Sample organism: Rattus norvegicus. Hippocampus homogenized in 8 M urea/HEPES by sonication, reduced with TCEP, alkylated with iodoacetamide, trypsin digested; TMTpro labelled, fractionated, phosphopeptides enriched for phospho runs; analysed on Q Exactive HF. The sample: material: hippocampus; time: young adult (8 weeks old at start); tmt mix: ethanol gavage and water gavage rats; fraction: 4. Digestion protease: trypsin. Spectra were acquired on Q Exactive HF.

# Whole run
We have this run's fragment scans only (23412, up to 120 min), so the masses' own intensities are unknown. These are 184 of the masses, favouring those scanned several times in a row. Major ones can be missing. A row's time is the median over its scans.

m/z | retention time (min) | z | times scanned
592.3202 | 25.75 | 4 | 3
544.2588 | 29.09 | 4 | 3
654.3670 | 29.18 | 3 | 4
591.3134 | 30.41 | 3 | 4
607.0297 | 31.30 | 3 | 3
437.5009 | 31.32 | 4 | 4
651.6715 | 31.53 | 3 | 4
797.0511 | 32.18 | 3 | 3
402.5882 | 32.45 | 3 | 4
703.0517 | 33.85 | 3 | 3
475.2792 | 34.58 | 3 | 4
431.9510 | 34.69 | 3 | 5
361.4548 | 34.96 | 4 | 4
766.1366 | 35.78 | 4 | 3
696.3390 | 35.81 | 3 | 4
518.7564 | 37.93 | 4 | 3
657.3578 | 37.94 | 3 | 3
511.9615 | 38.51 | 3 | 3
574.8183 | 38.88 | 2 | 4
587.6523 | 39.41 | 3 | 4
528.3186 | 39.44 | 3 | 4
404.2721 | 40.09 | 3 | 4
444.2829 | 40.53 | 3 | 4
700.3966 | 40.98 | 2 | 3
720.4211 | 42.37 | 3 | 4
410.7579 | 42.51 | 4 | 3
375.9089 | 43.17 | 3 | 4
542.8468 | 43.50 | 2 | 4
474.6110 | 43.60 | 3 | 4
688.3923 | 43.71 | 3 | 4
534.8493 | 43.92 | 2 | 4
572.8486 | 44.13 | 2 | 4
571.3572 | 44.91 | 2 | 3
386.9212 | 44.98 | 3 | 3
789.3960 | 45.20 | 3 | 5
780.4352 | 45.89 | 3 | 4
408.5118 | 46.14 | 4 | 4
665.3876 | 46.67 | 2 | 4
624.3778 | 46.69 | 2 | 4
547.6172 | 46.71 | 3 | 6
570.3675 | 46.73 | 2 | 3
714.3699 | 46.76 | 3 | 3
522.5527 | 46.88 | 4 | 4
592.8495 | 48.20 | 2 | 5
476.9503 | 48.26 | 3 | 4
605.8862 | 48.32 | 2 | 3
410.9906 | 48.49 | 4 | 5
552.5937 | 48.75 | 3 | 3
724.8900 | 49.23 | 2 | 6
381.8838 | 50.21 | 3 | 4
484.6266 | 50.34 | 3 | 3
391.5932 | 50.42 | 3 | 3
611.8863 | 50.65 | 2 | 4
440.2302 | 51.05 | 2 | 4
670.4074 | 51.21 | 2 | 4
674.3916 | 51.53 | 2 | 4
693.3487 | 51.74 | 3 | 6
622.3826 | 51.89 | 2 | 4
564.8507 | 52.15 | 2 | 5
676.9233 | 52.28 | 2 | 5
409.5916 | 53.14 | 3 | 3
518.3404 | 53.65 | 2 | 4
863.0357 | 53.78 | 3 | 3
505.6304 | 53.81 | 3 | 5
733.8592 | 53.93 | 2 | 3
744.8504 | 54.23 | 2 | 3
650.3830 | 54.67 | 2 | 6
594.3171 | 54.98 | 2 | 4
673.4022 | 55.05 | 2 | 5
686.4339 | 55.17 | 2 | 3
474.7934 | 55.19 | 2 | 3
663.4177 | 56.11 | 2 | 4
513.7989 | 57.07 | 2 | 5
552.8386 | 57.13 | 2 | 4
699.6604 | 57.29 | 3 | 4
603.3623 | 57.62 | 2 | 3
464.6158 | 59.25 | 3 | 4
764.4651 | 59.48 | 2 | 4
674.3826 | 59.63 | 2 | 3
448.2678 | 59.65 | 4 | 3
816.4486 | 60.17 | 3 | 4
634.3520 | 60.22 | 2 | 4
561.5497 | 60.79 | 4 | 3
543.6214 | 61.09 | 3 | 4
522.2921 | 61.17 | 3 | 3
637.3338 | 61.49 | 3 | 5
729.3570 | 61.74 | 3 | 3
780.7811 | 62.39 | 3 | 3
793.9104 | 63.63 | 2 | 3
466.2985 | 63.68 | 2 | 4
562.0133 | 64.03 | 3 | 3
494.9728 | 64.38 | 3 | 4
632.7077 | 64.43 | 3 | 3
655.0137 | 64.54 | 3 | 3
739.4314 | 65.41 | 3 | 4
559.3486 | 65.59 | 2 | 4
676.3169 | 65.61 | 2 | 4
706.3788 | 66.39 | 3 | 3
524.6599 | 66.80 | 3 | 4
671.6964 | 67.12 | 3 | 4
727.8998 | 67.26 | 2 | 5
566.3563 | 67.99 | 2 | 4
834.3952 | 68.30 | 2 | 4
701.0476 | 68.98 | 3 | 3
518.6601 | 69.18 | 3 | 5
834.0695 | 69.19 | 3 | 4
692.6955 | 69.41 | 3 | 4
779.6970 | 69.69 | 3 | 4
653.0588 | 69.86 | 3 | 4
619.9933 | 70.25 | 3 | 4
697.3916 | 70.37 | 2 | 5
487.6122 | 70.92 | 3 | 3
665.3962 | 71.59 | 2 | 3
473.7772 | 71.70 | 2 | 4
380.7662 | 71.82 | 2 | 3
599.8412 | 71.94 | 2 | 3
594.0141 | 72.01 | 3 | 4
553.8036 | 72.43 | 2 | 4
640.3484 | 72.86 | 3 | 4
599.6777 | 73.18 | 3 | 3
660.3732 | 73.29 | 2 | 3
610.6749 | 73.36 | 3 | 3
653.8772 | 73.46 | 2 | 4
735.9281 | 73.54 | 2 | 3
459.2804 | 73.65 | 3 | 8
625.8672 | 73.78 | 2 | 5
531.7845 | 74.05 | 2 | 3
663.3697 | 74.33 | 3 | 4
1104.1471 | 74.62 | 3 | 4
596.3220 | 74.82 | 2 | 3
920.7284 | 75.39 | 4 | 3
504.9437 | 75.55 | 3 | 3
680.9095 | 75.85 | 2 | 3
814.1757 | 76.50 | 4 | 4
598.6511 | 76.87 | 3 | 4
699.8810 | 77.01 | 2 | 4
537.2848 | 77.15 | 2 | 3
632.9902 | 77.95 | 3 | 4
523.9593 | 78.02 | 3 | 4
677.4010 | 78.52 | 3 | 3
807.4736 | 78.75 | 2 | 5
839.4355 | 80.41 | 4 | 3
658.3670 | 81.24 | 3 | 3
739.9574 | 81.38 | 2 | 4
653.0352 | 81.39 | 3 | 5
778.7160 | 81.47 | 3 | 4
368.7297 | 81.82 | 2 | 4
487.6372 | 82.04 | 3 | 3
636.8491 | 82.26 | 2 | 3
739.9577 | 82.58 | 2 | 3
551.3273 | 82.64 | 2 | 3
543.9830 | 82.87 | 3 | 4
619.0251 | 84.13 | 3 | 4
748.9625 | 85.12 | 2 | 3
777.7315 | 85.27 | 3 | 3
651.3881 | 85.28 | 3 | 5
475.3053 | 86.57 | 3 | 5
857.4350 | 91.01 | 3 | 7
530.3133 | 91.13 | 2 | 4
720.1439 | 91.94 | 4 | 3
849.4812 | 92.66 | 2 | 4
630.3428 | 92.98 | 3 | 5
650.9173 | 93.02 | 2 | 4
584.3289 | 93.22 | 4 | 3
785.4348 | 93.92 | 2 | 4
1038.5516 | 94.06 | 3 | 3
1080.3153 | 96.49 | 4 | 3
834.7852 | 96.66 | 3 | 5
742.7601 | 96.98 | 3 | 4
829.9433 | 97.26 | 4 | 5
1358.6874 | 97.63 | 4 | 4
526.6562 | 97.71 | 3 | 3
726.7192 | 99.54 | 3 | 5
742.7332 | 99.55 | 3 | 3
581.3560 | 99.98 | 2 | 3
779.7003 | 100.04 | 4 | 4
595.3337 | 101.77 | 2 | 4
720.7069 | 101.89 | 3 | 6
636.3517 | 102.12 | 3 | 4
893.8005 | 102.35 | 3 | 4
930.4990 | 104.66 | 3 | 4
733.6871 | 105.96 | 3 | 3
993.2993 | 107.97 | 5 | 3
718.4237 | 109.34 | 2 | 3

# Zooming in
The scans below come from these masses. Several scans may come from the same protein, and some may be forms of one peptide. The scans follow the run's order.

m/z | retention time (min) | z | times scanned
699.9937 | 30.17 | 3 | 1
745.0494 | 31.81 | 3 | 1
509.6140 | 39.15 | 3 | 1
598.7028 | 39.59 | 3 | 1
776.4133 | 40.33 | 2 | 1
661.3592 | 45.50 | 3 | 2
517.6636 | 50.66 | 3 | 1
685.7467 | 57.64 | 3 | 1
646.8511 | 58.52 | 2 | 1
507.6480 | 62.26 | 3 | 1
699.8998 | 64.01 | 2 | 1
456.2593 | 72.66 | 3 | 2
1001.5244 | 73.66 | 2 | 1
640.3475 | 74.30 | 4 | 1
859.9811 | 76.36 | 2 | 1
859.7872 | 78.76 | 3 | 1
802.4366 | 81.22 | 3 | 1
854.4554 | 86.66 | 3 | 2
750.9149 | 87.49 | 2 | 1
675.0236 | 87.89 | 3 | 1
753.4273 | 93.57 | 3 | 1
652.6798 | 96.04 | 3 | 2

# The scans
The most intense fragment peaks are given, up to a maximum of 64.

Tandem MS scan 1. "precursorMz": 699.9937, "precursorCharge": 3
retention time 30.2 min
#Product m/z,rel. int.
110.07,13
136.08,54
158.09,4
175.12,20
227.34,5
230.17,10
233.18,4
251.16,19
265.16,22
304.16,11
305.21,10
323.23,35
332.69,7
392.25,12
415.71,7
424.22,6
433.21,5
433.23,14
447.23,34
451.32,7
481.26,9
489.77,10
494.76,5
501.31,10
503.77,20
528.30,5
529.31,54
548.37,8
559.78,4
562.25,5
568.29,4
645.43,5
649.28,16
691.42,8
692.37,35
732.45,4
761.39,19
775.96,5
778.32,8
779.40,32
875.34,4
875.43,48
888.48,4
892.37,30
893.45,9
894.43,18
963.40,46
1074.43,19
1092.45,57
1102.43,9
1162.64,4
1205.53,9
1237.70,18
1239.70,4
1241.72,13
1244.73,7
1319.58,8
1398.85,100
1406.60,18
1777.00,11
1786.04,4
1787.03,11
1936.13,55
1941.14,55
Rank 1: [TMTpro]-SHYSNIEANESEEER
Reliability: confident, 99%
From: Calpain small subunit 1 (Capns1, Q64537)
Labelled peaks:
* 1092.45 = y9
* 136.08 = Y immonium
* 529.31 = b2
* 875.43 = b5-H2O
* 963.40 = y8
* 692.37 = b3
* 447.23 = b5^2
* 779.40 = b4
* 892.37 = y7
* 265.16 = b2^2
* 503.77 = b6^2
* 175.12 = y1
* 761.39 = b4-H2O
* 1074.43 = y9-H2O
* 1406.60 = y12
* 649.28 = y5
* 110.07 = H immonium
* 392.25 = b1
* 304.16 = y2
* 305.21 = tag ion
* 501.31 = a2
* 893.45 = b5
* 1205.53 = y10
* 1319.58 = y11
* 778.32 = y6
* 562.25 = y4
* 433.21 = y3
* 494.76 = b6-H2O^2
* 158.09 = y1-NH3
* 559.78 = b7-NH3^2
* 568.29 = b7^2
* 875.34 = y7-NH3

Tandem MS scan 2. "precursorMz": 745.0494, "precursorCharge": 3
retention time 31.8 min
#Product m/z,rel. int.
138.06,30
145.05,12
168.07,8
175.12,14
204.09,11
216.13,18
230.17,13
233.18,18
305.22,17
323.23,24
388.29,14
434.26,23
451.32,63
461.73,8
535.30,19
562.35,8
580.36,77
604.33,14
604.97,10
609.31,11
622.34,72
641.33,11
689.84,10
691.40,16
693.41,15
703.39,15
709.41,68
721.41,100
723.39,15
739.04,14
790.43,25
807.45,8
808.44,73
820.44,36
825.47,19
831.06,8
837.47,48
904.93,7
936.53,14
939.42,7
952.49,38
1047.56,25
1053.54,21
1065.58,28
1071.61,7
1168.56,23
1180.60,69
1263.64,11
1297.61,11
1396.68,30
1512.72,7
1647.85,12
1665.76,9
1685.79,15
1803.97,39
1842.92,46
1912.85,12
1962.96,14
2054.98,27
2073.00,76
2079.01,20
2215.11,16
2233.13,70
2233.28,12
Rank 1: ETSVSK[TMTpro]EDTDQEEK[TMTpro]
Reliability: confident, 99%
From: PC4 and SFRS1-interacting protein (Psip1, Q812D1)
Labelled peaks:
* 580.36 = y2
* 2233.13 = prec
* 1180.60 = b8
* 709.41 = y3
* 451.32 = y1
* 837.47 = y4
* 952.49 = y5
* 820.44 = y4-NH3
* 1396.68 = b10
* 1065.58 = b7
* 1047.56 = b7-H2O
* 1168.56 = y7
* 1053.54 = y6
* 305.22 = tag ion
* 691.40 = y3-H2O
* 936.53 = b6
* 739.04 = prec-H2O^3
* 641.33 = b9^2
* 1263.64 = b9-H2O
* 1297.61 = y8
* 689.84 = b10-H2O^2
* 562.35 = y2-H2O

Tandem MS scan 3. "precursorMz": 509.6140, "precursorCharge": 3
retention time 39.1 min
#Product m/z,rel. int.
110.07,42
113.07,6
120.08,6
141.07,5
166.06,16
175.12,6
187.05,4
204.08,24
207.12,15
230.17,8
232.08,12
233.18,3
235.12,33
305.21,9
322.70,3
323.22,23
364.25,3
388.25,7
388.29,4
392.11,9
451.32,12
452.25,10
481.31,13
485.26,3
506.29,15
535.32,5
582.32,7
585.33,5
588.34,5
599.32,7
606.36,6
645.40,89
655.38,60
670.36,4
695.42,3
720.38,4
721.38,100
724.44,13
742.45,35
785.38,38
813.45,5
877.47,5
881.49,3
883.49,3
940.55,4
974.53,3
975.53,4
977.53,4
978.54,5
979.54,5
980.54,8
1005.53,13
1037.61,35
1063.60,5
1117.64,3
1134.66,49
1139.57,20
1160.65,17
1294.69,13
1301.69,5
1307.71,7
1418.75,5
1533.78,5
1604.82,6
Rank 1: [TMTpro]-M[Oxidation]FADPHGK[TMTpro]
Reliability: confident, 99%
From: CLIP-associating protein 2 (Clasp2, Q99JD4)
Labelled peaks:
* 721.38 = b4-CH4SO
* 645.40 = y3
* 110.07 = H immonium
* 785.38 = b4
* 742.45 = y4
* 724.44 = y4-H2O
* 451.32 = y1
* 452.25 = b1
* 305.21 = tag ion
* 599.32 = b2
* 120.08 = F immonium
* 606.36 = b3-CH4SO
* 535.32 = b2-CH4SO
* 670.36 = b3

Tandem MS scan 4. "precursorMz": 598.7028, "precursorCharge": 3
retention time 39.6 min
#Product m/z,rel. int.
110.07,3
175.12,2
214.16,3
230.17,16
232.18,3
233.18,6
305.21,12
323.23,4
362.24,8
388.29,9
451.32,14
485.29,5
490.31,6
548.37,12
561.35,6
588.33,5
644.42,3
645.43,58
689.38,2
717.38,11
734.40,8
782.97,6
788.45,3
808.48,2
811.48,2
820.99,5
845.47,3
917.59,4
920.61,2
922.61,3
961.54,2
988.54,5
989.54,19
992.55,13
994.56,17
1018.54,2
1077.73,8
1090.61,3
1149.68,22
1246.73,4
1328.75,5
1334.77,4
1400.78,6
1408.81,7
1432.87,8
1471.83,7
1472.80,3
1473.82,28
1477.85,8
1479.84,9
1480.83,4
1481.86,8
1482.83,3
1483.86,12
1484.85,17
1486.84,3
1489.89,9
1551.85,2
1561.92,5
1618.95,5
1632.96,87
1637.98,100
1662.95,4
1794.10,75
Rank 1: [TMTpro]-GPEEK[TMTpro]PPK[TMTpro]
Reliability: confident, 99%
From: PC4 and SFRS1-interacting protein (Psip1, Q812D1)
Labelled peaks:
* 1794.10 = prec
* 645.43 = y3
* 1149.68 = b5
* 451.32 = y1
* 305.21 = tag ion
* 548.37 = y2
* 717.38 = b4
* 1432.87 = y7
* 362.24 = b1
* 1077.73 = y4
* 588.33 = b3
* 1246.73 = b6
* 788.45 = int PEEK[TMTpro]
* 689.38 = a4

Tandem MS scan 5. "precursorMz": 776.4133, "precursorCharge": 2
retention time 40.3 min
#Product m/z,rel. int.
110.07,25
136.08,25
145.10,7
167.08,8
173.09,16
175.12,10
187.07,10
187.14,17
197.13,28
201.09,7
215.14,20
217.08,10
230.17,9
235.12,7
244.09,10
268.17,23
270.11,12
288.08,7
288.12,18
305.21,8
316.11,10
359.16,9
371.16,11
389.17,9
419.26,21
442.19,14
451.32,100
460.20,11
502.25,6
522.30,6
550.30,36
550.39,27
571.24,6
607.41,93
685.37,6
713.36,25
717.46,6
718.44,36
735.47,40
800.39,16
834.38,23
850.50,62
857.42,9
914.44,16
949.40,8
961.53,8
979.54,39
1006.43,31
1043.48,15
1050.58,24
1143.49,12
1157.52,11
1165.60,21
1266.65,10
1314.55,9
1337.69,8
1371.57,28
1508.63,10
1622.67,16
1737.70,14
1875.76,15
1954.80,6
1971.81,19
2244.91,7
Rank 1: ITATDAEDQGVK[TMTpro]
Reliability: confident, 99%
From: Ran-binding protein 3 (rCG_44996, A6KQV6)
Labelled peaks:
* 451.32 = y1
* 607.41 = y3
* 850.50 = y5
* 735.47 = y4
* 979.54 = y6
* 718.44 = y4-NH3
* 197.13 = b2-H2O
* 550.39 = y2
* 1050.58 = y7
* 268.17 = b3-H2O
* 1165.60 = y8
* 215.14 = b2
* 288.12 = int ATD
* 187.14 = a2
* 173.09 = int TA
* 270.11 = int ATD-H2O
* 316.11 = int DAE
* 187.07 = int DA
* 217.08 = int TD
* 244.09 = int DQ
* 1266.65 = y9
* 389.17 = int TATD
* 359.16 = int ATDA
* 305.21 = tag ion
* 1337.69 = y10
* 961.53 = y6-H2O
* 145.10 = int TA-CO
* 201.09 = int AE
* 502.25 = b5
* 717.46 = y4-H2O

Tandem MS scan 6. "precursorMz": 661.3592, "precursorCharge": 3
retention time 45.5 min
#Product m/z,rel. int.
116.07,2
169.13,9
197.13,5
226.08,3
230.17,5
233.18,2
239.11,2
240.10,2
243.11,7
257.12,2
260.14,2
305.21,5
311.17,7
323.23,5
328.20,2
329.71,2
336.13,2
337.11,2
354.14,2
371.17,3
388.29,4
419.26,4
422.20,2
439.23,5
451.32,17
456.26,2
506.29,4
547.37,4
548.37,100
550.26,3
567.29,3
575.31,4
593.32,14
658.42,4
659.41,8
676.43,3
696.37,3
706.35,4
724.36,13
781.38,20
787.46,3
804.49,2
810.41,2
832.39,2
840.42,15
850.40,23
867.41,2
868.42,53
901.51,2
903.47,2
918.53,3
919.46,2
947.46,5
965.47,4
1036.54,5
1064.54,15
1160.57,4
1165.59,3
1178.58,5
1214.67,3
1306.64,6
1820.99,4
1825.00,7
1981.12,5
Rank 1: [TMTpro]-NSSMGSPVNQQPK[TMTpro]
Reliability: confident, 99%
From: Family with sequence similarity 219, member A (Fam219a, D4AAI7)
Labelled peaks:
* 548.37 = y2
* 868.42 = b6
* 850.40 = b6-H2O
* 781.38 = b5
* 451.32 = y1
* 840.42 = a6
* 1064.54 = b8
* 593.32 = b3
* 724.36 = b4
* 169.13 = int PV-CO
* 659.41 = y3-NH3
* 311.17 = int PVN
* 243.11 = int NQ
* 1306.64 = b10
* 1036.54 = a8
* 439.23 = int PVNQ
* 947.46 = b7-H2O
* 305.21 = tag ion
* 197.13 = int PV
* 1178.58 = b9
* 965.47 = b7
* 706.35 = b4-H2O
* 506.29 = b2
* 575.31 = b3-H2O
* 1160.57 = b9-H2O
* 658.42 = y3-H2O
* 419.26 = b1
* 371.17 = int NQQ
* 696.37 = a4
* 676.43 = y3
* 787.46 = y4-NH3
* 567.29 = int PVNQQ
* 918.53 = y5
* 257.12 = int QQ
* 804.49 = y4
* 901.51 = y5-NH3

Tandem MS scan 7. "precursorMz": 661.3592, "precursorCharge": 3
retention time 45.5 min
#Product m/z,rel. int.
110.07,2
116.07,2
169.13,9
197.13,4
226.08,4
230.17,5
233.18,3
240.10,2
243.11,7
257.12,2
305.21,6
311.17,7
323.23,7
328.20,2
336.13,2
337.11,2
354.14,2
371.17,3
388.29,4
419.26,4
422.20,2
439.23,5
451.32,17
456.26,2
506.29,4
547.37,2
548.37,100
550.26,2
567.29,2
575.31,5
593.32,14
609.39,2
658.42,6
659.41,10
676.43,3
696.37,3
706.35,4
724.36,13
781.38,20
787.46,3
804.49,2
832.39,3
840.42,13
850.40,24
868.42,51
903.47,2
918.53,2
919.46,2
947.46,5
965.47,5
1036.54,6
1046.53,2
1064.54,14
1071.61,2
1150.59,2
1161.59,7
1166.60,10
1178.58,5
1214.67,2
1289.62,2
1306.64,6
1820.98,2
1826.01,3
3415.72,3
Same precursor as scan 6 and at about the same time. Shared peaks include that scan's b8, b9, b10, y1, y2, y3, y4 and y5.
Rank 1: [TMTpro]-NSSMGSPVNQQPK[TMTpro]
Reliability: confident, 99%
From: Family with sequence similarity 219, member A (Fam219a, D4AAI7)
Labelled peaks:
* 548.37 = y2
* 868.42 = b6
* 850.40 = b6-H2O
* 781.38 = b5
* 451.32 = y1
* 593.32 = b3
* 1064.54 = b8
* 840.42 = a6
* 724.36 = b4
* 659.41 = y3-NH3
* 169.13 = int PV-CO
* 243.11 = int NQ
* 311.17 = int PVN
* 1306.64 = b10
* 658.42 = y3-H2O
* 1036.54 = a8
* 305.21 = tag ion
* 947.46 = b7-H2O
* 1178.58 = b9
* 439.23 = int PVNQ
* 965.47 = b7
* 575.31 = b3-H2O
* 197.13 = int PV
* 706.35 = b4-H2O
* 506.29 = b2
* 419.26 = b1
* 696.37 = a4
* 371.17 = int NQQ
* 676.43 = y3
* 787.46 = y4-NH3
* 567.29 = int PVNQQ
* 918.53 = y5
* 257.12 = int QQ
* 1046.53 = b8-H2O
* 804.49 = y4
* 1289.62 = b10-NH3
* 1150.59 = a9

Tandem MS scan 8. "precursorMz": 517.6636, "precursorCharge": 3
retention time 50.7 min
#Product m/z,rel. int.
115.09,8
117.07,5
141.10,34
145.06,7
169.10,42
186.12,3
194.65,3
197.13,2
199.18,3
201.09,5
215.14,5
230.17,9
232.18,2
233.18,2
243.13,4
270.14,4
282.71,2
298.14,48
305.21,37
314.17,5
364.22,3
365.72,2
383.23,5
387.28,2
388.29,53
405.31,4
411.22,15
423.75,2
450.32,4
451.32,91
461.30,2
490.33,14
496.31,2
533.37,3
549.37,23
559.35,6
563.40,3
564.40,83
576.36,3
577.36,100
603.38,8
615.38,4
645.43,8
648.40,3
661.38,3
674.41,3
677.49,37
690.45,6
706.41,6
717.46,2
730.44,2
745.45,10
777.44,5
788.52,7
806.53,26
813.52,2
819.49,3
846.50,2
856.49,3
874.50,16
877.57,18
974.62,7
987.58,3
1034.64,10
Rank 1: SGK[TMTpro]PAELLK[TMTpro]
Reliability: confident, 99%
From: Transketolase (Tkt, P50137)
Labelled peaks:
* 577.36 = b3
* 451.32 = y1
* 564.40 = y2
* 298.14 = int PAE
* 169.10 = int PA
* 305.21 = tag ion
* 677.49 = y3
* 141.10 = int PA-CO
* 806.53 = y4
* 549.37 = a3
* 877.57 = y5
* 874.50 = b6
* 411.22 = int PAEL
* 490.33 = int GK[TMTpro]
* 745.45 = b5
* 788.52 = y4-H2O
* 145.06 = b2
* 974.62 = y6
* 559.35 = b3-H2O
* 215.14 = int EL-CO
* 117.07 = a2
* 201.09 = int AE
* 243.13 = int EL
* 364.22 = b5-H2O^2
* 856.49 = b6-H2O
* 987.58 = b7
* 674.41 = b4
* 730.44 = int K[TMTpro]PAE
* 846.50 = a6
* 717.46 = a5
* 282.71 = y2^2

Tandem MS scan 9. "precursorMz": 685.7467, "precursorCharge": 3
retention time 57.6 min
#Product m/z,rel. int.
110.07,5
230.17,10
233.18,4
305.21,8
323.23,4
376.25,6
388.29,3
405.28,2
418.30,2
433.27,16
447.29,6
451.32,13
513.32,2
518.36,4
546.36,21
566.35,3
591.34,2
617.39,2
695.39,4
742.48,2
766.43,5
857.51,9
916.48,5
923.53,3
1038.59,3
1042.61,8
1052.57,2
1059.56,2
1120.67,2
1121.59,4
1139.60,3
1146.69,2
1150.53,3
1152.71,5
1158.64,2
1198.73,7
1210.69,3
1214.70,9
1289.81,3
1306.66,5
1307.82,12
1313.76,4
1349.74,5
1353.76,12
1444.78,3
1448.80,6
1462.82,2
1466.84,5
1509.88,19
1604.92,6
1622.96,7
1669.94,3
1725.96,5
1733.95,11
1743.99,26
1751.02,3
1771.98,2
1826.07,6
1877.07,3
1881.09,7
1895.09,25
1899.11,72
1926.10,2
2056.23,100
Rank 1: [TMTpro]-QLPVDK[TMTpro]AEDK[TMTpro]
Reliability: confident, 99%
From: Double C2-like domain-containing protein beta (Doc2b, P70610)
Labelled peaks:
* 546.36 = b2
* 1509.88 = y8
* 433.27 = b1
* 451.32 = y1
* 857.51 = b5
* 305.21 = tag ion
* 1622.96 = y9
* 1198.73 = y5
* 1604.92 = b9
* 766.43 = y4
* 518.36 = a2
* 1313.76 = y6
* 695.39 = y3
* 1289.81 = b6
* 566.35 = y2
* 742.48 = b4
* 405.28 = a1

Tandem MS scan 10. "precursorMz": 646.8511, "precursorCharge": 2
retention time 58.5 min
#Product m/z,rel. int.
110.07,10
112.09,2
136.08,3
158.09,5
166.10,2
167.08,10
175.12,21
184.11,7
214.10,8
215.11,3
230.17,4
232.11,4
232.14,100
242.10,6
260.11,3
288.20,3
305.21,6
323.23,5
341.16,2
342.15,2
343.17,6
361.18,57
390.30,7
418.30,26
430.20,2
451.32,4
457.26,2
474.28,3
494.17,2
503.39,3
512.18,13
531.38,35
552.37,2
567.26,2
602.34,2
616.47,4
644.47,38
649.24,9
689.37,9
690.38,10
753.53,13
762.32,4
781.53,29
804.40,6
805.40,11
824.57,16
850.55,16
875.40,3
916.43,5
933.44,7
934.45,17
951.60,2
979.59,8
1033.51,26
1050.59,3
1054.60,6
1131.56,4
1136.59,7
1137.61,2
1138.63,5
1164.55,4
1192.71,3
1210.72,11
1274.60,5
Rank 1: [TMTpro]-LLLHC[Trioxidation]EGR
Reliability: fairly confident, 90%
From: Cell adhesion molecule 3 (Cadm3, Q1WIM3)
Labelled peaks:
* 232.14 = y2
* 361.18 = y3
* 644.47 = b3
* 531.38 = b2
* 781.53 = b4
* 418.30 = b1
* 175.12 = y1
* 512.18 = y4
* 753.53 = a4
* 110.07 = H immonium
* 649.24 = y5
* 390.30 = a1
* 305.21 = tag ion
* 343.17 = y3-H2O
* 158.09 = y1-NH3
* 616.47 = a3
* 762.32 = y6
* 215.11 = y2-NH3
* 875.40 = y7
* 503.39 = a2
* 494.17 = y4-H2O
* 112.09 = R-NH3 immonium

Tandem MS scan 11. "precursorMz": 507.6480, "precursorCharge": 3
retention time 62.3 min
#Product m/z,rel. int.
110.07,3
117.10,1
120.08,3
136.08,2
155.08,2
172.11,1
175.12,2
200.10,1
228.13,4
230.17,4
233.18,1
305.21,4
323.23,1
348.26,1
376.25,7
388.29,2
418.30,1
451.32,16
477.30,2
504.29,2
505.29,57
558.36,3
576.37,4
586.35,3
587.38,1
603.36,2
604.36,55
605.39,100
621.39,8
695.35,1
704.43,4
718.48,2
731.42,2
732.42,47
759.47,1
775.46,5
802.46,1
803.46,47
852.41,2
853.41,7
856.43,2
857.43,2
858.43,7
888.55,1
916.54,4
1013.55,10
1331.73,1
Rank 1: [TMTpro]-AEVQALPGK[TMTpro]
Reliability: confident, 99%
From: Glutamate-rich 5 (Erich5, F1M6T7)
Labelled peaks:
* 605.39 = y3
* 505.29 = b2
* 604.36 = b3
* 732.42 = b4
* 803.46 = b5
* 451.32 = y1
* 376.25 = b1
* 775.46 = a5
* 576.37 = a3
* 305.21 = tag ion
* 704.43 = a4
* 916.54 = b6
* 228.13 = int VQ
* 586.35 = b3-H2O
* 477.30 = a2
* 155.08 = int PG
* 718.48 = y4
* 888.55 = a6
* 172.11 = int QA-CO
* 348.26 = a1
* 587.38 = y3-H2O
* 200.10 = int QA

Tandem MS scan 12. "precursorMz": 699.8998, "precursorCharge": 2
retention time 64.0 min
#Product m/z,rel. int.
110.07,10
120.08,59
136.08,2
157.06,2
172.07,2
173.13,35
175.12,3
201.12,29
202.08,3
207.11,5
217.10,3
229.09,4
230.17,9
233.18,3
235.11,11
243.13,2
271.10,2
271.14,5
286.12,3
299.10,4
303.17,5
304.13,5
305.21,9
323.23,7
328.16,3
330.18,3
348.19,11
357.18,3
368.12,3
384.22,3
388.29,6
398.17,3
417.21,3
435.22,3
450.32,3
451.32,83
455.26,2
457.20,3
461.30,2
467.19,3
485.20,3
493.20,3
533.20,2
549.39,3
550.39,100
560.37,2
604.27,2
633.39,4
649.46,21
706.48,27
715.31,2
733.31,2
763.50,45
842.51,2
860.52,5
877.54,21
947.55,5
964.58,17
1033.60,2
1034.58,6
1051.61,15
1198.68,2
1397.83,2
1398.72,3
Rank 1: SLFSSNGGVVK[TMTpro]
Reliability: confident, 99%
From: Polypyrimidine tract-binding protein 1 (Ptbp1, Q00438)
Labelled peaks:
* 550.39 = y2
* 451.32 = y1
* 120.08 = F immonium
* 763.50 = y5
* 173.13 = a2
* 201.12 = b2
* 706.48 = y4
* 649.46 = y3
* 877.54 = y6
* 964.58 = y7
* 1051.61 = y8
* 348.19 = b3
* 235.11 = int FS
* 305.21 = tag ion
* 1034.58 = y8-NH3
* 207.11 = int FS-CO
* 860.52 = y6-NH3
* 947.55 = y7-NH3
* 229.09 = int NGG
* 417.21 = b4-H2O
* 330.18 = b3-H2O
* 217.10 = int FS-H2O
* 435.22 = b4
* 202.08 = int SN
* 328.16 = int NGGV
* 1198.68 = y9
* 733.31 = b8-NH3
* 1033.60 = y8-H2O
* 172.07 = int NG

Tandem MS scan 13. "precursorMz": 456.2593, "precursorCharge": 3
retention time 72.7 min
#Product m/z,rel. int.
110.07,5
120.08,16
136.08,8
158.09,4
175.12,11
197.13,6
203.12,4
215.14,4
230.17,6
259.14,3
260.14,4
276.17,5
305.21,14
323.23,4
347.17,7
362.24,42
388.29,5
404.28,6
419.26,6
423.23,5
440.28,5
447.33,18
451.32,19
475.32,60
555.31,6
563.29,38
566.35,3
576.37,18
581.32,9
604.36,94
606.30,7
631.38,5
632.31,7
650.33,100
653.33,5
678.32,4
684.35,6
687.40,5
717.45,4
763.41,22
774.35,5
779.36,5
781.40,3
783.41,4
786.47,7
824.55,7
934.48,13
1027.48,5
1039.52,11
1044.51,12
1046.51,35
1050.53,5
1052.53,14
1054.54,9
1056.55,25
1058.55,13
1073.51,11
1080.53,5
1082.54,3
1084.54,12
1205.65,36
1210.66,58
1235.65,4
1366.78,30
Rank 1: [TMTpro]-GLEISGT[Dehydrated]FTR
Reliability: fairly confident, 85%
From: AP-1 complex subunit beta-1 (Ap1b1, P52303)
Labelled peaks:
* 650.33 = y6
* 604.36 = b3
* 475.32 = b2
* 362.24 = b1
* 563.29 = y5
* 763.41 = y7
* 576.37 = a3
* 447.33 = a2
* 120.08 = F immonium
* 305.21 = tag ion
* 175.12 = y1
* 786.47 = b5-H2O
* 632.31 = y6-H2O
* 276.17 = y2
* 423.23 = y3
* 158.09 = y1-NH3
* 717.45 = b4
* 203.12 = y3-H2O^2
* 259.14 = y2-NH3

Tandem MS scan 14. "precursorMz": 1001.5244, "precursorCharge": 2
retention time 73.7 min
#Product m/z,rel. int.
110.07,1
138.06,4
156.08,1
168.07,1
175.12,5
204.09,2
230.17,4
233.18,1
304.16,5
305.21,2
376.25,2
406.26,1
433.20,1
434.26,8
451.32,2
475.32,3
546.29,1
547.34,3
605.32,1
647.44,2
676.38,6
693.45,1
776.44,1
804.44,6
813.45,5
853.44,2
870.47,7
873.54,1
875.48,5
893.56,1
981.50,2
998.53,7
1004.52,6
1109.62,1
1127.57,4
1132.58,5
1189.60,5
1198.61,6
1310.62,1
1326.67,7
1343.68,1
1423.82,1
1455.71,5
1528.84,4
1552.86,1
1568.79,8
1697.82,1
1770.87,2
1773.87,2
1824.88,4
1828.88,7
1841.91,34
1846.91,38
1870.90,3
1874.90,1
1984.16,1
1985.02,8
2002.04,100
Rank 1: [TMTpro]-ELEQAEQGPGLLEER
Reliability: confident, 99%
From: Double C2-like domain-containing protein alpha (Doc2a, P70611)
Labelled peaks:
* 2002.04 = prec
* 1568.79 = y14
* 434.26 = b1
* 870.47 = y8
* 998.53 = y9
* 1326.67 = y12
* 676.38 = b3
* 1004.52 = b6
* 1198.61 = y11
* 804.44 = b4
* 1455.71 = y13
* 875.48 = b5
* 304.16 = y2
* 1132.58 = b7
* 175.12 = y1
* 1189.60 = b8
* 813.45 = y7
* 1127.57 = y10
* 547.34 = b2
* 305.21 = tag ion
* 981.50 = y9-NH3
* 853.44 = y8-NH3
* 406.26 = a1
* 546.29 = y4
* 433.20 = y3
* 776.44 = a4
* 1343.68 = b10

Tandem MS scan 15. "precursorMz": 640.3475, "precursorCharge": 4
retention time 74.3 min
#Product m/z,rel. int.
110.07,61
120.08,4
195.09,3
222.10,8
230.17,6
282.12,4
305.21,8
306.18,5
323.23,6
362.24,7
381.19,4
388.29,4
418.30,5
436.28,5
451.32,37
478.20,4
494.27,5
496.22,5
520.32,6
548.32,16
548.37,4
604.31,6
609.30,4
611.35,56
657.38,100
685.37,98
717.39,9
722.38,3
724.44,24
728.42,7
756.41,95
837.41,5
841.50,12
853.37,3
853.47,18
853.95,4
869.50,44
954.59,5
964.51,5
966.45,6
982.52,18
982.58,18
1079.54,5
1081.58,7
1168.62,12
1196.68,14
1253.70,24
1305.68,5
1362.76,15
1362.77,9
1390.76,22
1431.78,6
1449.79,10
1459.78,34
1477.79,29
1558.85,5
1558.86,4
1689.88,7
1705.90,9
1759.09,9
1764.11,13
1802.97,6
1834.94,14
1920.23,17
Rank 1: [TMTpro]-GWHAIIVDGHSVEELC[Carbamidomethyl]K[TMTpro]
Reliability: confident, 99%
From: Transketolase (Tkt, P50137)
Labelled peaks:
* 657.38 = a3
* 685.37 = b3
* 756.41 = b4
* 110.07 = H immonium
* 611.35 = y2
* 869.50 = b5
* 451.32 = y1
* 1459.78 = b11-H2O
* 1477.79 = b11
* 1253.70 = b9
* 724.44 = y3
* 1390.76 = b10
* 982.52 = y5
* 853.47 = y4
* 982.58 = b6
* 548.32 = b2
* 1362.76 = a10
* 1834.94 = b14
* 1196.68 = b8
* 841.50 = a5
* 1168.62 = y7
* 1449.79 = a11
* 1705.90 = b13
* 305.21 = tag ion
* 728.42 = a4
* 1689.88 = y12
* 362.24 = b1
* 1802.97 = y13
* 520.32 = a2
* 1558.85 = b12-H2O
* 306.18 = y2^2
* 964.51 = y5-H2O
* 1305.68 = y8
* 954.59 = a6
* 381.19 = int GHSV
* 282.12 = int GHS
* 195.09 = int GH

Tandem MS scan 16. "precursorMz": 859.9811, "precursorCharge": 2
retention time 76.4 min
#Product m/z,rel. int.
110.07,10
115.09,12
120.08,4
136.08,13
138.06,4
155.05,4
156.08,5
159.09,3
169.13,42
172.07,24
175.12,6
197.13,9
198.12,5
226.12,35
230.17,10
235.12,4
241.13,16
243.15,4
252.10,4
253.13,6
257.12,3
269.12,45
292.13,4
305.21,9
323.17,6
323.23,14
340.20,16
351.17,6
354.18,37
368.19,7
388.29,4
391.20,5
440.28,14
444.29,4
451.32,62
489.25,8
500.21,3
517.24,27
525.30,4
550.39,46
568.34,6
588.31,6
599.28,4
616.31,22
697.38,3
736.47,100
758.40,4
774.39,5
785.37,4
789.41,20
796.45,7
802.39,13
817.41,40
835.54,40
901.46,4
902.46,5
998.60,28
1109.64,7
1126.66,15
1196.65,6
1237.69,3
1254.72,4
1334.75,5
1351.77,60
Rank 1: GNPVPQQYVWVK[TMTpro]
Reliability: confident, 99%
From: Cell adhesion molecule 3 (Cadm3, Q1WIM3)
Labelled peaks:
* 736.47 = y3
* 451.32 = y1
* 1351.77 = y8
* 550.39 = y2
* 269.12 = b3
* 169.13 = int PV-CO
* 835.54 = y4
* 354.18 = int PQQ
* 226.12 = int PQ
* 998.60 = y5
* 517.24 = int PQQY
* 172.07 = b2
* 616.31 = int PQQYV
* 340.20 = a4
* 241.13 = a3
* 1126.66 = y6
* 802.39 = int PQQYVW
* 136.08 = Y immonium
* 197.13 = int PV
* 305.21 = tag ion
* 368.19 = b4
* 1109.64 = y6-NH3
* 351.17 = b4-NH3
* 198.12 = int PQ-CO
* 391.20 = int QYV
* 1334.75 = y8-NH3
* 292.13 = int QY
* 252.10 = b3-NH3
* 155.05 = b2-NH3
* 1254.72 = y7
* 1237.69 = y7-NH3
* 257.12 = int QQ
* 159.09 = W immonium

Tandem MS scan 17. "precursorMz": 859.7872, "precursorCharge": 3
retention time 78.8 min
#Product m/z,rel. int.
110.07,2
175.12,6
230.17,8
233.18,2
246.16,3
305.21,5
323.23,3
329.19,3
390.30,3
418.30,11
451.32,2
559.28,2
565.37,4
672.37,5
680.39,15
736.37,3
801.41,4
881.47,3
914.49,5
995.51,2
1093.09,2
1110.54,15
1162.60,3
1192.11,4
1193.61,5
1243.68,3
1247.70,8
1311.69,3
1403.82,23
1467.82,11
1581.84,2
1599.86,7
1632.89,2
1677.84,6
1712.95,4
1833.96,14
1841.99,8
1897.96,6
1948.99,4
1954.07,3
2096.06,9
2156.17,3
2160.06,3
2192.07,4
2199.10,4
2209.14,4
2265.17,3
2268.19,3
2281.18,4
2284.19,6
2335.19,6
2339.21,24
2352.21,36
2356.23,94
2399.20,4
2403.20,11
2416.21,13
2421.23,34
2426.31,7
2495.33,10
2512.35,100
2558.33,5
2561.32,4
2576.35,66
Rank 1: [TMTpro]-LFDSNNDGK[TMTpro]LELTEM[Oxidation]AR
Reliability: confident, 99%
From: Calbindin (Calb1, P07171)
Labelled peaks:
* 1403.82 = y10-CH4SO
* 1110.54 = b7
* 680.39 = b3
* 1833.96 = y14-CH4SO
* 1467.82 = y10
* 418.30 = b1
* 2096.06 = y16-CH4SO
* 1841.99 = b11
* 1599.86 = b9
* 175.12 = y1
* 1897.96 = y14
* 305.21 = tag ion
* 672.37 = y6-CH4SO
* 1193.61 = b16-NH3^2
* 914.49 = y8-CH4SO
* 1712.95 = b10
* 801.41 = y7-CH4SO
* 1948.99 = y15-CH4SO
* 565.37 = b2
* 390.30 = a1
* 2160.06 = y16
* 329.19 = y3-CH4SO
* 881.47 = b5
* 246.16 = y2
* 2268.19 = b15-CH4SO
* 736.37 = y6
* 559.28 = y5-CH4SO
* 995.51 = b6
* 1581.84 = b9-H2O
* 1093.09 = b14^2
* 1632.89 = y12-CH4SO

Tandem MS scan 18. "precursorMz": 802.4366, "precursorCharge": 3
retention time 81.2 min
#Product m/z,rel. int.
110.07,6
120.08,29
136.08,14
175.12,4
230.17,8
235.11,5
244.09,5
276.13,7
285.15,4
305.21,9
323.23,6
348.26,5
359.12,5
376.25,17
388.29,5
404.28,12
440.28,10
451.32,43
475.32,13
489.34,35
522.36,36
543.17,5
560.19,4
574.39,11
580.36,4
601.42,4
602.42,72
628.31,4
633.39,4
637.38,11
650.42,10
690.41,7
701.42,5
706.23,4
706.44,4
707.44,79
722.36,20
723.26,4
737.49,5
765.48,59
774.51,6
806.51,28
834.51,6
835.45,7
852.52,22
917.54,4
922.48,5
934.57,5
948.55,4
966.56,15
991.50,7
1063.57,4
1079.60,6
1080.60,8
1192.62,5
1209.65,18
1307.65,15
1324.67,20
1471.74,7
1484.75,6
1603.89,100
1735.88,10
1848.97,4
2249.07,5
Rank 1: [TMTpro]-AIIYSNNEDFQVGQAK[TMTpro]
Reliability: confident, 99%
From: Transketolase (Tkt, P50137)
Labelled peaks:
* 707.44 = y4
* 602.42 = b3
* 765.48 = b4
* 451.32 = y1
* 522.36 = y2
* 489.34 = b2
* 120.08 = F immonium
* 806.51 = y5
* 852.52 = b5
* 1324.67 = b9
* 1209.65 = b8
* 376.25 = b1
* 1307.65 = b9-NH3
* 966.56 = b6
* 136.08 = Y immonium
* 650.42 = y3
* 305.21 = tag ion
* 1080.60 = b7
* 276.13 = int FQ
* 690.41 = y4-NH3
* 1471.74 = b10
* 834.51 = b5-H2O
* 934.57 = y6
* 1192.62 = b8-NH3
* 737.49 = a4
* 244.09 = int NE
* 348.26 = a1
* 359.12 = int NED
* 948.55 = b6-H2O
* 917.54 = y6-NH3
* 633.39 = y3-NH3
* 1063.57 = b7-NH3

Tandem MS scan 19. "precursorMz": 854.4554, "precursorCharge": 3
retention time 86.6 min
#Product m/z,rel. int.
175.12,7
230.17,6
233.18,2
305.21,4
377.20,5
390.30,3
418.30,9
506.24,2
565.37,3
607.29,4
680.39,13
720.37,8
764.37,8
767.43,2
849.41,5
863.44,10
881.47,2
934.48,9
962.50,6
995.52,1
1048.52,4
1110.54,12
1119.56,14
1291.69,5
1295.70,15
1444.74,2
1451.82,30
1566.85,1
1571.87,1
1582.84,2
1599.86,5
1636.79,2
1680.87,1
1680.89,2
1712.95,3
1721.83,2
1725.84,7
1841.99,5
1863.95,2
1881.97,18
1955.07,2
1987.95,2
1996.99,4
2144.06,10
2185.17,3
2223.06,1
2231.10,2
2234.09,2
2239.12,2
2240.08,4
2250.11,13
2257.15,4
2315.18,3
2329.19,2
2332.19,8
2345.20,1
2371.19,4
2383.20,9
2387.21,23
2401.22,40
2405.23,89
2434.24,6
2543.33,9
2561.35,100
Compared with scan 17, the neutral mass is about 16.00 Da lighter. Shared peaks include scan 17's b3, b5, b6, b7, b9, b10, b11 and y1. Moved by the same mass: that scan's y6 to 720.37, y10 to 1451.82, y14 to 1881.97, y16 to 2144.06.
Rank 1: [TMTpro]-LFDSNNDGK[TMTpro]LELTEMAR
Reliability: confident, 99%
From: Calbindin (Calb1, P07171)
Labelled peaks:
* 2561.35 = prec
* 1451.82 = y10
* 1881.97 = y14
* 680.39 = b3
* 1110.54 = b7
* 2144.06 = y16
* 418.30 = b1
* 720.37 = y6
* 175.12 = y1
* 962.50 = y8
* 1841.99 = b11
* 849.41 = y7
* 377.20 = y3
* 1599.86 = b9
* 305.21 = tag ion
* 607.29 = y5
* 1996.99 = y15
* 565.37 = b2
* 390.30 = a1
* 1712.95 = b10
* 2185.17 = b14
* 881.47 = b5
* 1863.95 = y14-H2O
* 506.24 = y4
* 767.43 = b4
* 1582.84 = b9-NH3
* 1680.89 = y12
* 1955.07 = b12
* 995.52 = b6
* 1566.85 = y11
* 1571.87 = a9

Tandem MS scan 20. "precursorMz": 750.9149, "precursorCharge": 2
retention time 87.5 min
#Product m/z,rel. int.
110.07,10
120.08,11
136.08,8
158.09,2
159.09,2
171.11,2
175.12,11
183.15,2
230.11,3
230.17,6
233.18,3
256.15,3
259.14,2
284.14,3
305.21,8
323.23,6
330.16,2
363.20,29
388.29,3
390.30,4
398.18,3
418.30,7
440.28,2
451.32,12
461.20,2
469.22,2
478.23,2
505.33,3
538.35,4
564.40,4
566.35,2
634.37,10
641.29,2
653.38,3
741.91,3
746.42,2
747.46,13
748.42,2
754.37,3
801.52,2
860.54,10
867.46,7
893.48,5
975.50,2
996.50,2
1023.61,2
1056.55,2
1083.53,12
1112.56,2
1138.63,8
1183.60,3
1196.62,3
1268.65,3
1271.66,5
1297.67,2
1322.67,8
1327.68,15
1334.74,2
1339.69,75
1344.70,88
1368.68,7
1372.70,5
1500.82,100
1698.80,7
Rank 1: [TMTpro]-LSEILYDSTR
Reliability: confident, 99%
From: Teneurin transmembrane protein 3 (Tenm3, A0ABK0M886)
Labelled peaks:
* 1500.82 = prec
* 363.20 = y3
* 747.46 = b4
* 1083.53 = y9
* 175.12 = y1
* 634.37 = b3
* 860.54 = b5
* 305.21 = tag ion
* 136.08 = Y immonium
* 1138.63 = b7
* 418.30 = b1
* 867.46 = y7
* 390.30 = a1
* 754.37 = y6
* 505.33 = b2
* 741.91 = prec-H2O^2
* 158.09 = y1-NH3
* 1023.61 = b6
* 996.50 = y8
* 461.20 = y4-NH3
* 330.16 = int SEI
* 478.23 = y4
* 641.29 = y5
* 259.14 = y2-NH3

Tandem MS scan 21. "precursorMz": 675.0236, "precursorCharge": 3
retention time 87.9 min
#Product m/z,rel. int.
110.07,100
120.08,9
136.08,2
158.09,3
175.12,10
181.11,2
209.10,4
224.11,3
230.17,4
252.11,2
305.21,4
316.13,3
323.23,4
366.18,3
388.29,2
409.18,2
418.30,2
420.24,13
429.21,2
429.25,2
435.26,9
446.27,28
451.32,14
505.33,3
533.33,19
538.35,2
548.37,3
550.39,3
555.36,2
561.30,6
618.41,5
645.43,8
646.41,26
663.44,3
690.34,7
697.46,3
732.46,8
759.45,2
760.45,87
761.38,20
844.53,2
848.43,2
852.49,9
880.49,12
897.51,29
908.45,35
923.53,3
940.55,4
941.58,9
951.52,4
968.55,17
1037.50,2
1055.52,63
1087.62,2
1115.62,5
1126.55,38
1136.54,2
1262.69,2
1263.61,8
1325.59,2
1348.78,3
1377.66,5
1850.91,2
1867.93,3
Rank 1: [TMTpro]-DLLNHAFFAEDTGLR
Reliability: confident, 99%
From: Serine/threonine-protein kinase WNK3 (Wnk3, A0A1W2Q671)
Labelled peaks:
* 110.07 = H immonium
* 760.45 = b4
* 1055.52 = y9
* 1126.55 = y10
* 908.45 = y8
* 897.51 = b5
* 446.27 = y4
* 646.41 = b3
* 761.38 = y7
* 533.33 = b2
* 968.55 = b6
* 420.24 = b1
* 880.49 = b5-NH3
* 175.12 = y1
* 120.08 = F immonium
* 732.46 = a4
* 1263.61 = y11
* 690.34 = y6
* 561.30 = y5
* 618.41 = a3
* 1115.62 = b7
* 1377.66 = y12
* 951.52 = b6-NH3
* 209.10 = int HA
* 305.21 = tag ion
* 940.55 = a6
* 224.11 = int NH-CO
* 505.33 = a2
* 158.09 = y1-NH3
* 366.18 = int AFF
* 1037.50 = y9-H2O
* 252.11 = int NH
* 429.25 = y4-NH3
* 181.11 = int HA-CO
* 1262.69 = b8
* 1087.62 = a7

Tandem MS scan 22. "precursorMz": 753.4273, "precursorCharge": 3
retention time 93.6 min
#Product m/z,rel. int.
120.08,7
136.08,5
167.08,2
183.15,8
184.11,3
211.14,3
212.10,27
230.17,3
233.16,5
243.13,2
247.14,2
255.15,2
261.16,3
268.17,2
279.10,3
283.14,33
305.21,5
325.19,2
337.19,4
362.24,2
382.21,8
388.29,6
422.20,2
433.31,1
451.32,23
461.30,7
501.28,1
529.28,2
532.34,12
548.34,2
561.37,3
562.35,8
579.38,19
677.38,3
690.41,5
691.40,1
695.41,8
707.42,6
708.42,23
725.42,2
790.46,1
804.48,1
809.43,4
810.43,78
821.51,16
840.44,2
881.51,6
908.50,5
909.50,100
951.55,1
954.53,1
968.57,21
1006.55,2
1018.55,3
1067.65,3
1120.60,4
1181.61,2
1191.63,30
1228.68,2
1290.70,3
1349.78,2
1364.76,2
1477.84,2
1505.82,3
Rank 1: [TMTpro]-GVAYDVPNAVFLEQK[TMTpro]
Reliability: confident, 99%
From: Lanosterol 14-alpha demethylase (Cyp51a1, Q64654)
Labelled peaks:
* 909.50 = b6
* 810.43 = b5
* 283.14 = int PNA
* 1191.63 = b9
* 212.10 = int PN
* 451.32 = y1
* 708.42 = y3
* 968.57 = y5
* 579.38 = y2
* 821.51 = y4
* 532.34 = b3
* 562.35 = y2-NH3
* 695.41 = b4
* 382.21 = int VPNA
* 120.08 = F immonium
* 461.30 = b2
* 881.51 = a6
* 136.08 = Y immonium
* 305.21 = tag ion
* 690.41 = y3-H2O
* 233.16 = int FL-CO
* 1120.60 = b8
* 1290.70 = b10
* 184.11 = int PN-CO
* 1067.65 = y6
* 561.37 = y2-H2O
* 279.10 = int YD
* 261.16 = int FL
* 1006.55 = b7
* 529.28 = int PNAVF
* 247.14 = int VF
* 362.24 = b1
* 1349.78 = y9
* 243.13 = int LE
* 433.31 = a2
* 951.55 = y5-NH3
* 691.40 = y3-NH3
* 804.48 = y4-NH3

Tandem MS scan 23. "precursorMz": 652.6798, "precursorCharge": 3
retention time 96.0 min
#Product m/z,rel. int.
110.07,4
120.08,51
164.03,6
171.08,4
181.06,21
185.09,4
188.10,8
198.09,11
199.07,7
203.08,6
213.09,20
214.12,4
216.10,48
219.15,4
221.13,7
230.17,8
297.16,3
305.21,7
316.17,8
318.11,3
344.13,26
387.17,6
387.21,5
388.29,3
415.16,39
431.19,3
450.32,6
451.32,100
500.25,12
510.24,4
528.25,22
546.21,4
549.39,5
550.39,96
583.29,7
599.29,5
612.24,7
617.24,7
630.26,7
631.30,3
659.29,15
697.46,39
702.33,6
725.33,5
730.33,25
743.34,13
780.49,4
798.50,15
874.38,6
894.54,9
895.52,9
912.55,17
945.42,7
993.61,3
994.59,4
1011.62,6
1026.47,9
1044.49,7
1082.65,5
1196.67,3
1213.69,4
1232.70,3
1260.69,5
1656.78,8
Rank 1: SQPDMAIMAVNTFVK[TMTpro]
Reliability: confident, 99%
From: AP-1 complex subunit beta-1 (Ap1b1, P52303)
Labelled peaks:
* 451.32 = y1
* 550.39 = y2
* 120.08 = F immonium
* 216.10 = b2
* 415.16 = int PDMA
* 697.46 = y3
* 344.13 = int PDM
* 528.25 = int PDMAI
* 213.09 = int PD
* 912.55 = y5
* 798.50 = y4
* 659.29 = int PDMAIM
* 743.34 = b7
* 198.09 = b2-H2O
* 894.54 = y5-H2O
* 895.52 = y5-NH3
* 1026.47 = b10-H2O
* 316.17 = int MAI
* 188.10 = a2
* 945.42 = b9
* 612.24 = b6-H2O
* 199.07 = b2-NH3
* 630.26 = b6
* 305.21 = tag ion
* 1044.49 = b10
* 203.08 = int MA
* 874.38 = b8
* 1011.62 = y6
* 1082.65 = y7
* 725.33 = b7-H2O
* 387.21 = int AIMA
* 780.49 = y4-H2O
* 1213.69 = y8
* 214.12 = int VN
* 994.59 = y6-NH3
* 185.09 = int PD-CO
* 318.11 = int DMA
* 1196.67 = y8-NH3
* 993.61 = y6-H2O

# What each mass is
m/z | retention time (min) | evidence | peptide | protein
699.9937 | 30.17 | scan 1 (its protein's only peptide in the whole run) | [TMTpro]-SHYSNIEANESEEER | Capns1 (rests on one peptide)
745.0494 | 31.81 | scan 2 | ETSVSK[TMTpro]EDTDQEEK[TMTpro] | Psip1
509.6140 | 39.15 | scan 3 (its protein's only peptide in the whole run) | [TMTpro]-M[Oxidation]FADPHGK[TMTpro] | Clasp2 (rests on one peptide)
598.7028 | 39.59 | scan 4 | [TMTpro]-GPEEK[TMTpro]PPK[TMTpro] | Psip1
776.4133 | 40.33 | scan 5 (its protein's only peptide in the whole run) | ITATDAEDQGVK[TMTpro] | Ran-binding protein 3 (A6KQV6) (rests on one peptide)
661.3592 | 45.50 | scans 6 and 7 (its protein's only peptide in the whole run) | [TMTpro]-NSSMGSPVNQQPK[TMTpro] | Fam219a (rests on one peptide)
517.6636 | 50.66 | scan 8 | SGK[TMTpro]PAELLK[TMTpro] | Tkt
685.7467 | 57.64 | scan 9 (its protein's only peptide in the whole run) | [TMTpro]-QLPVDK[TMTpro]AEDK[TMTpro] | Doc2b (rests on one peptide)
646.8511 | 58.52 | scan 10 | [TMTpro]-LLLHC[Trioxidation]EGR | Cadm3
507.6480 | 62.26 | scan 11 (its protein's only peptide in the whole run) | [TMTpro]-AEVQALPGK[TMTpro] | Erich5 (rests on one peptide)
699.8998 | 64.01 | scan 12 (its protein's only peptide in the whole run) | SLFSSNGGVVK[TMTpro] | Ptbp1 (rests on one peptide)
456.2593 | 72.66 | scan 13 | [TMTpro]-GLEISGT[Dehydrated]FTR | Ap1b1
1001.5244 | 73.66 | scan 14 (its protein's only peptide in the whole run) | [TMTpro]-ELEQAEQGPGLLEER | Doc2a (rests on one peptide)
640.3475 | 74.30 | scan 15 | [TMTpro]-GWHAIIVDGHSVEELC[Carbamidomethyl]K[TMTpro] | Tkt
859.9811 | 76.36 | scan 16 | GNPVPQQYVWVK[TMTpro] | Cadm3
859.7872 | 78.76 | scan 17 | [TMTpro]-LFDSNNDGK[TMTpro]LELTEM[Oxidation]AR | Calb1
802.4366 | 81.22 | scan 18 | [TMTpro]-AIIYSNNEDFQVGQAK[TMTpro] | Tkt
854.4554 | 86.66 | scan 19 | [TMTpro]-LFDSNNDGK[TMTpro]LELTEMAR | Calb1
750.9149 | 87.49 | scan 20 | [TMTpro]-LSEILYDSTR | Tenm3
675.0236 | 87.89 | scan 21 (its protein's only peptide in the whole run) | [TMTpro]-DLLNHAFFAEDTGLR | Wnk3 (rests on one peptide)
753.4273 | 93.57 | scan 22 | [TMTpro]-GVAYDVPNAVFLEQK[TMTpro] | Cyp51a1
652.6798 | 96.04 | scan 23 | SQPDMAIMAVNTFVK[TMTpro] | Ap1b1

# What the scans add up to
- Scans 2 and 4: 2 peptides of PC4 and SFRS1-interacting protein (Psip1, Q812D1). These scans cover residues 114-127 and 220-227 of its 528 residues.
- Scans 8, 15 and 18: 3 peptides of Transketolase (Tkt, P50137). These scans cover residues 210-226, 478-493 and 595-603 of its 623 residues.
- Scans 10 and 16: 2 peptides of Cell adhesion molecule 3 (Cadm3, Q1WIM3). These scans cover residues 248-267 of its 396 residues.
- Scans 13 and 23: 2 peptides of AP-1 complex subunit beta-1 (Ap1b1, P52303). These scans cover residues 79-93 and 734-743 of its 949 residues.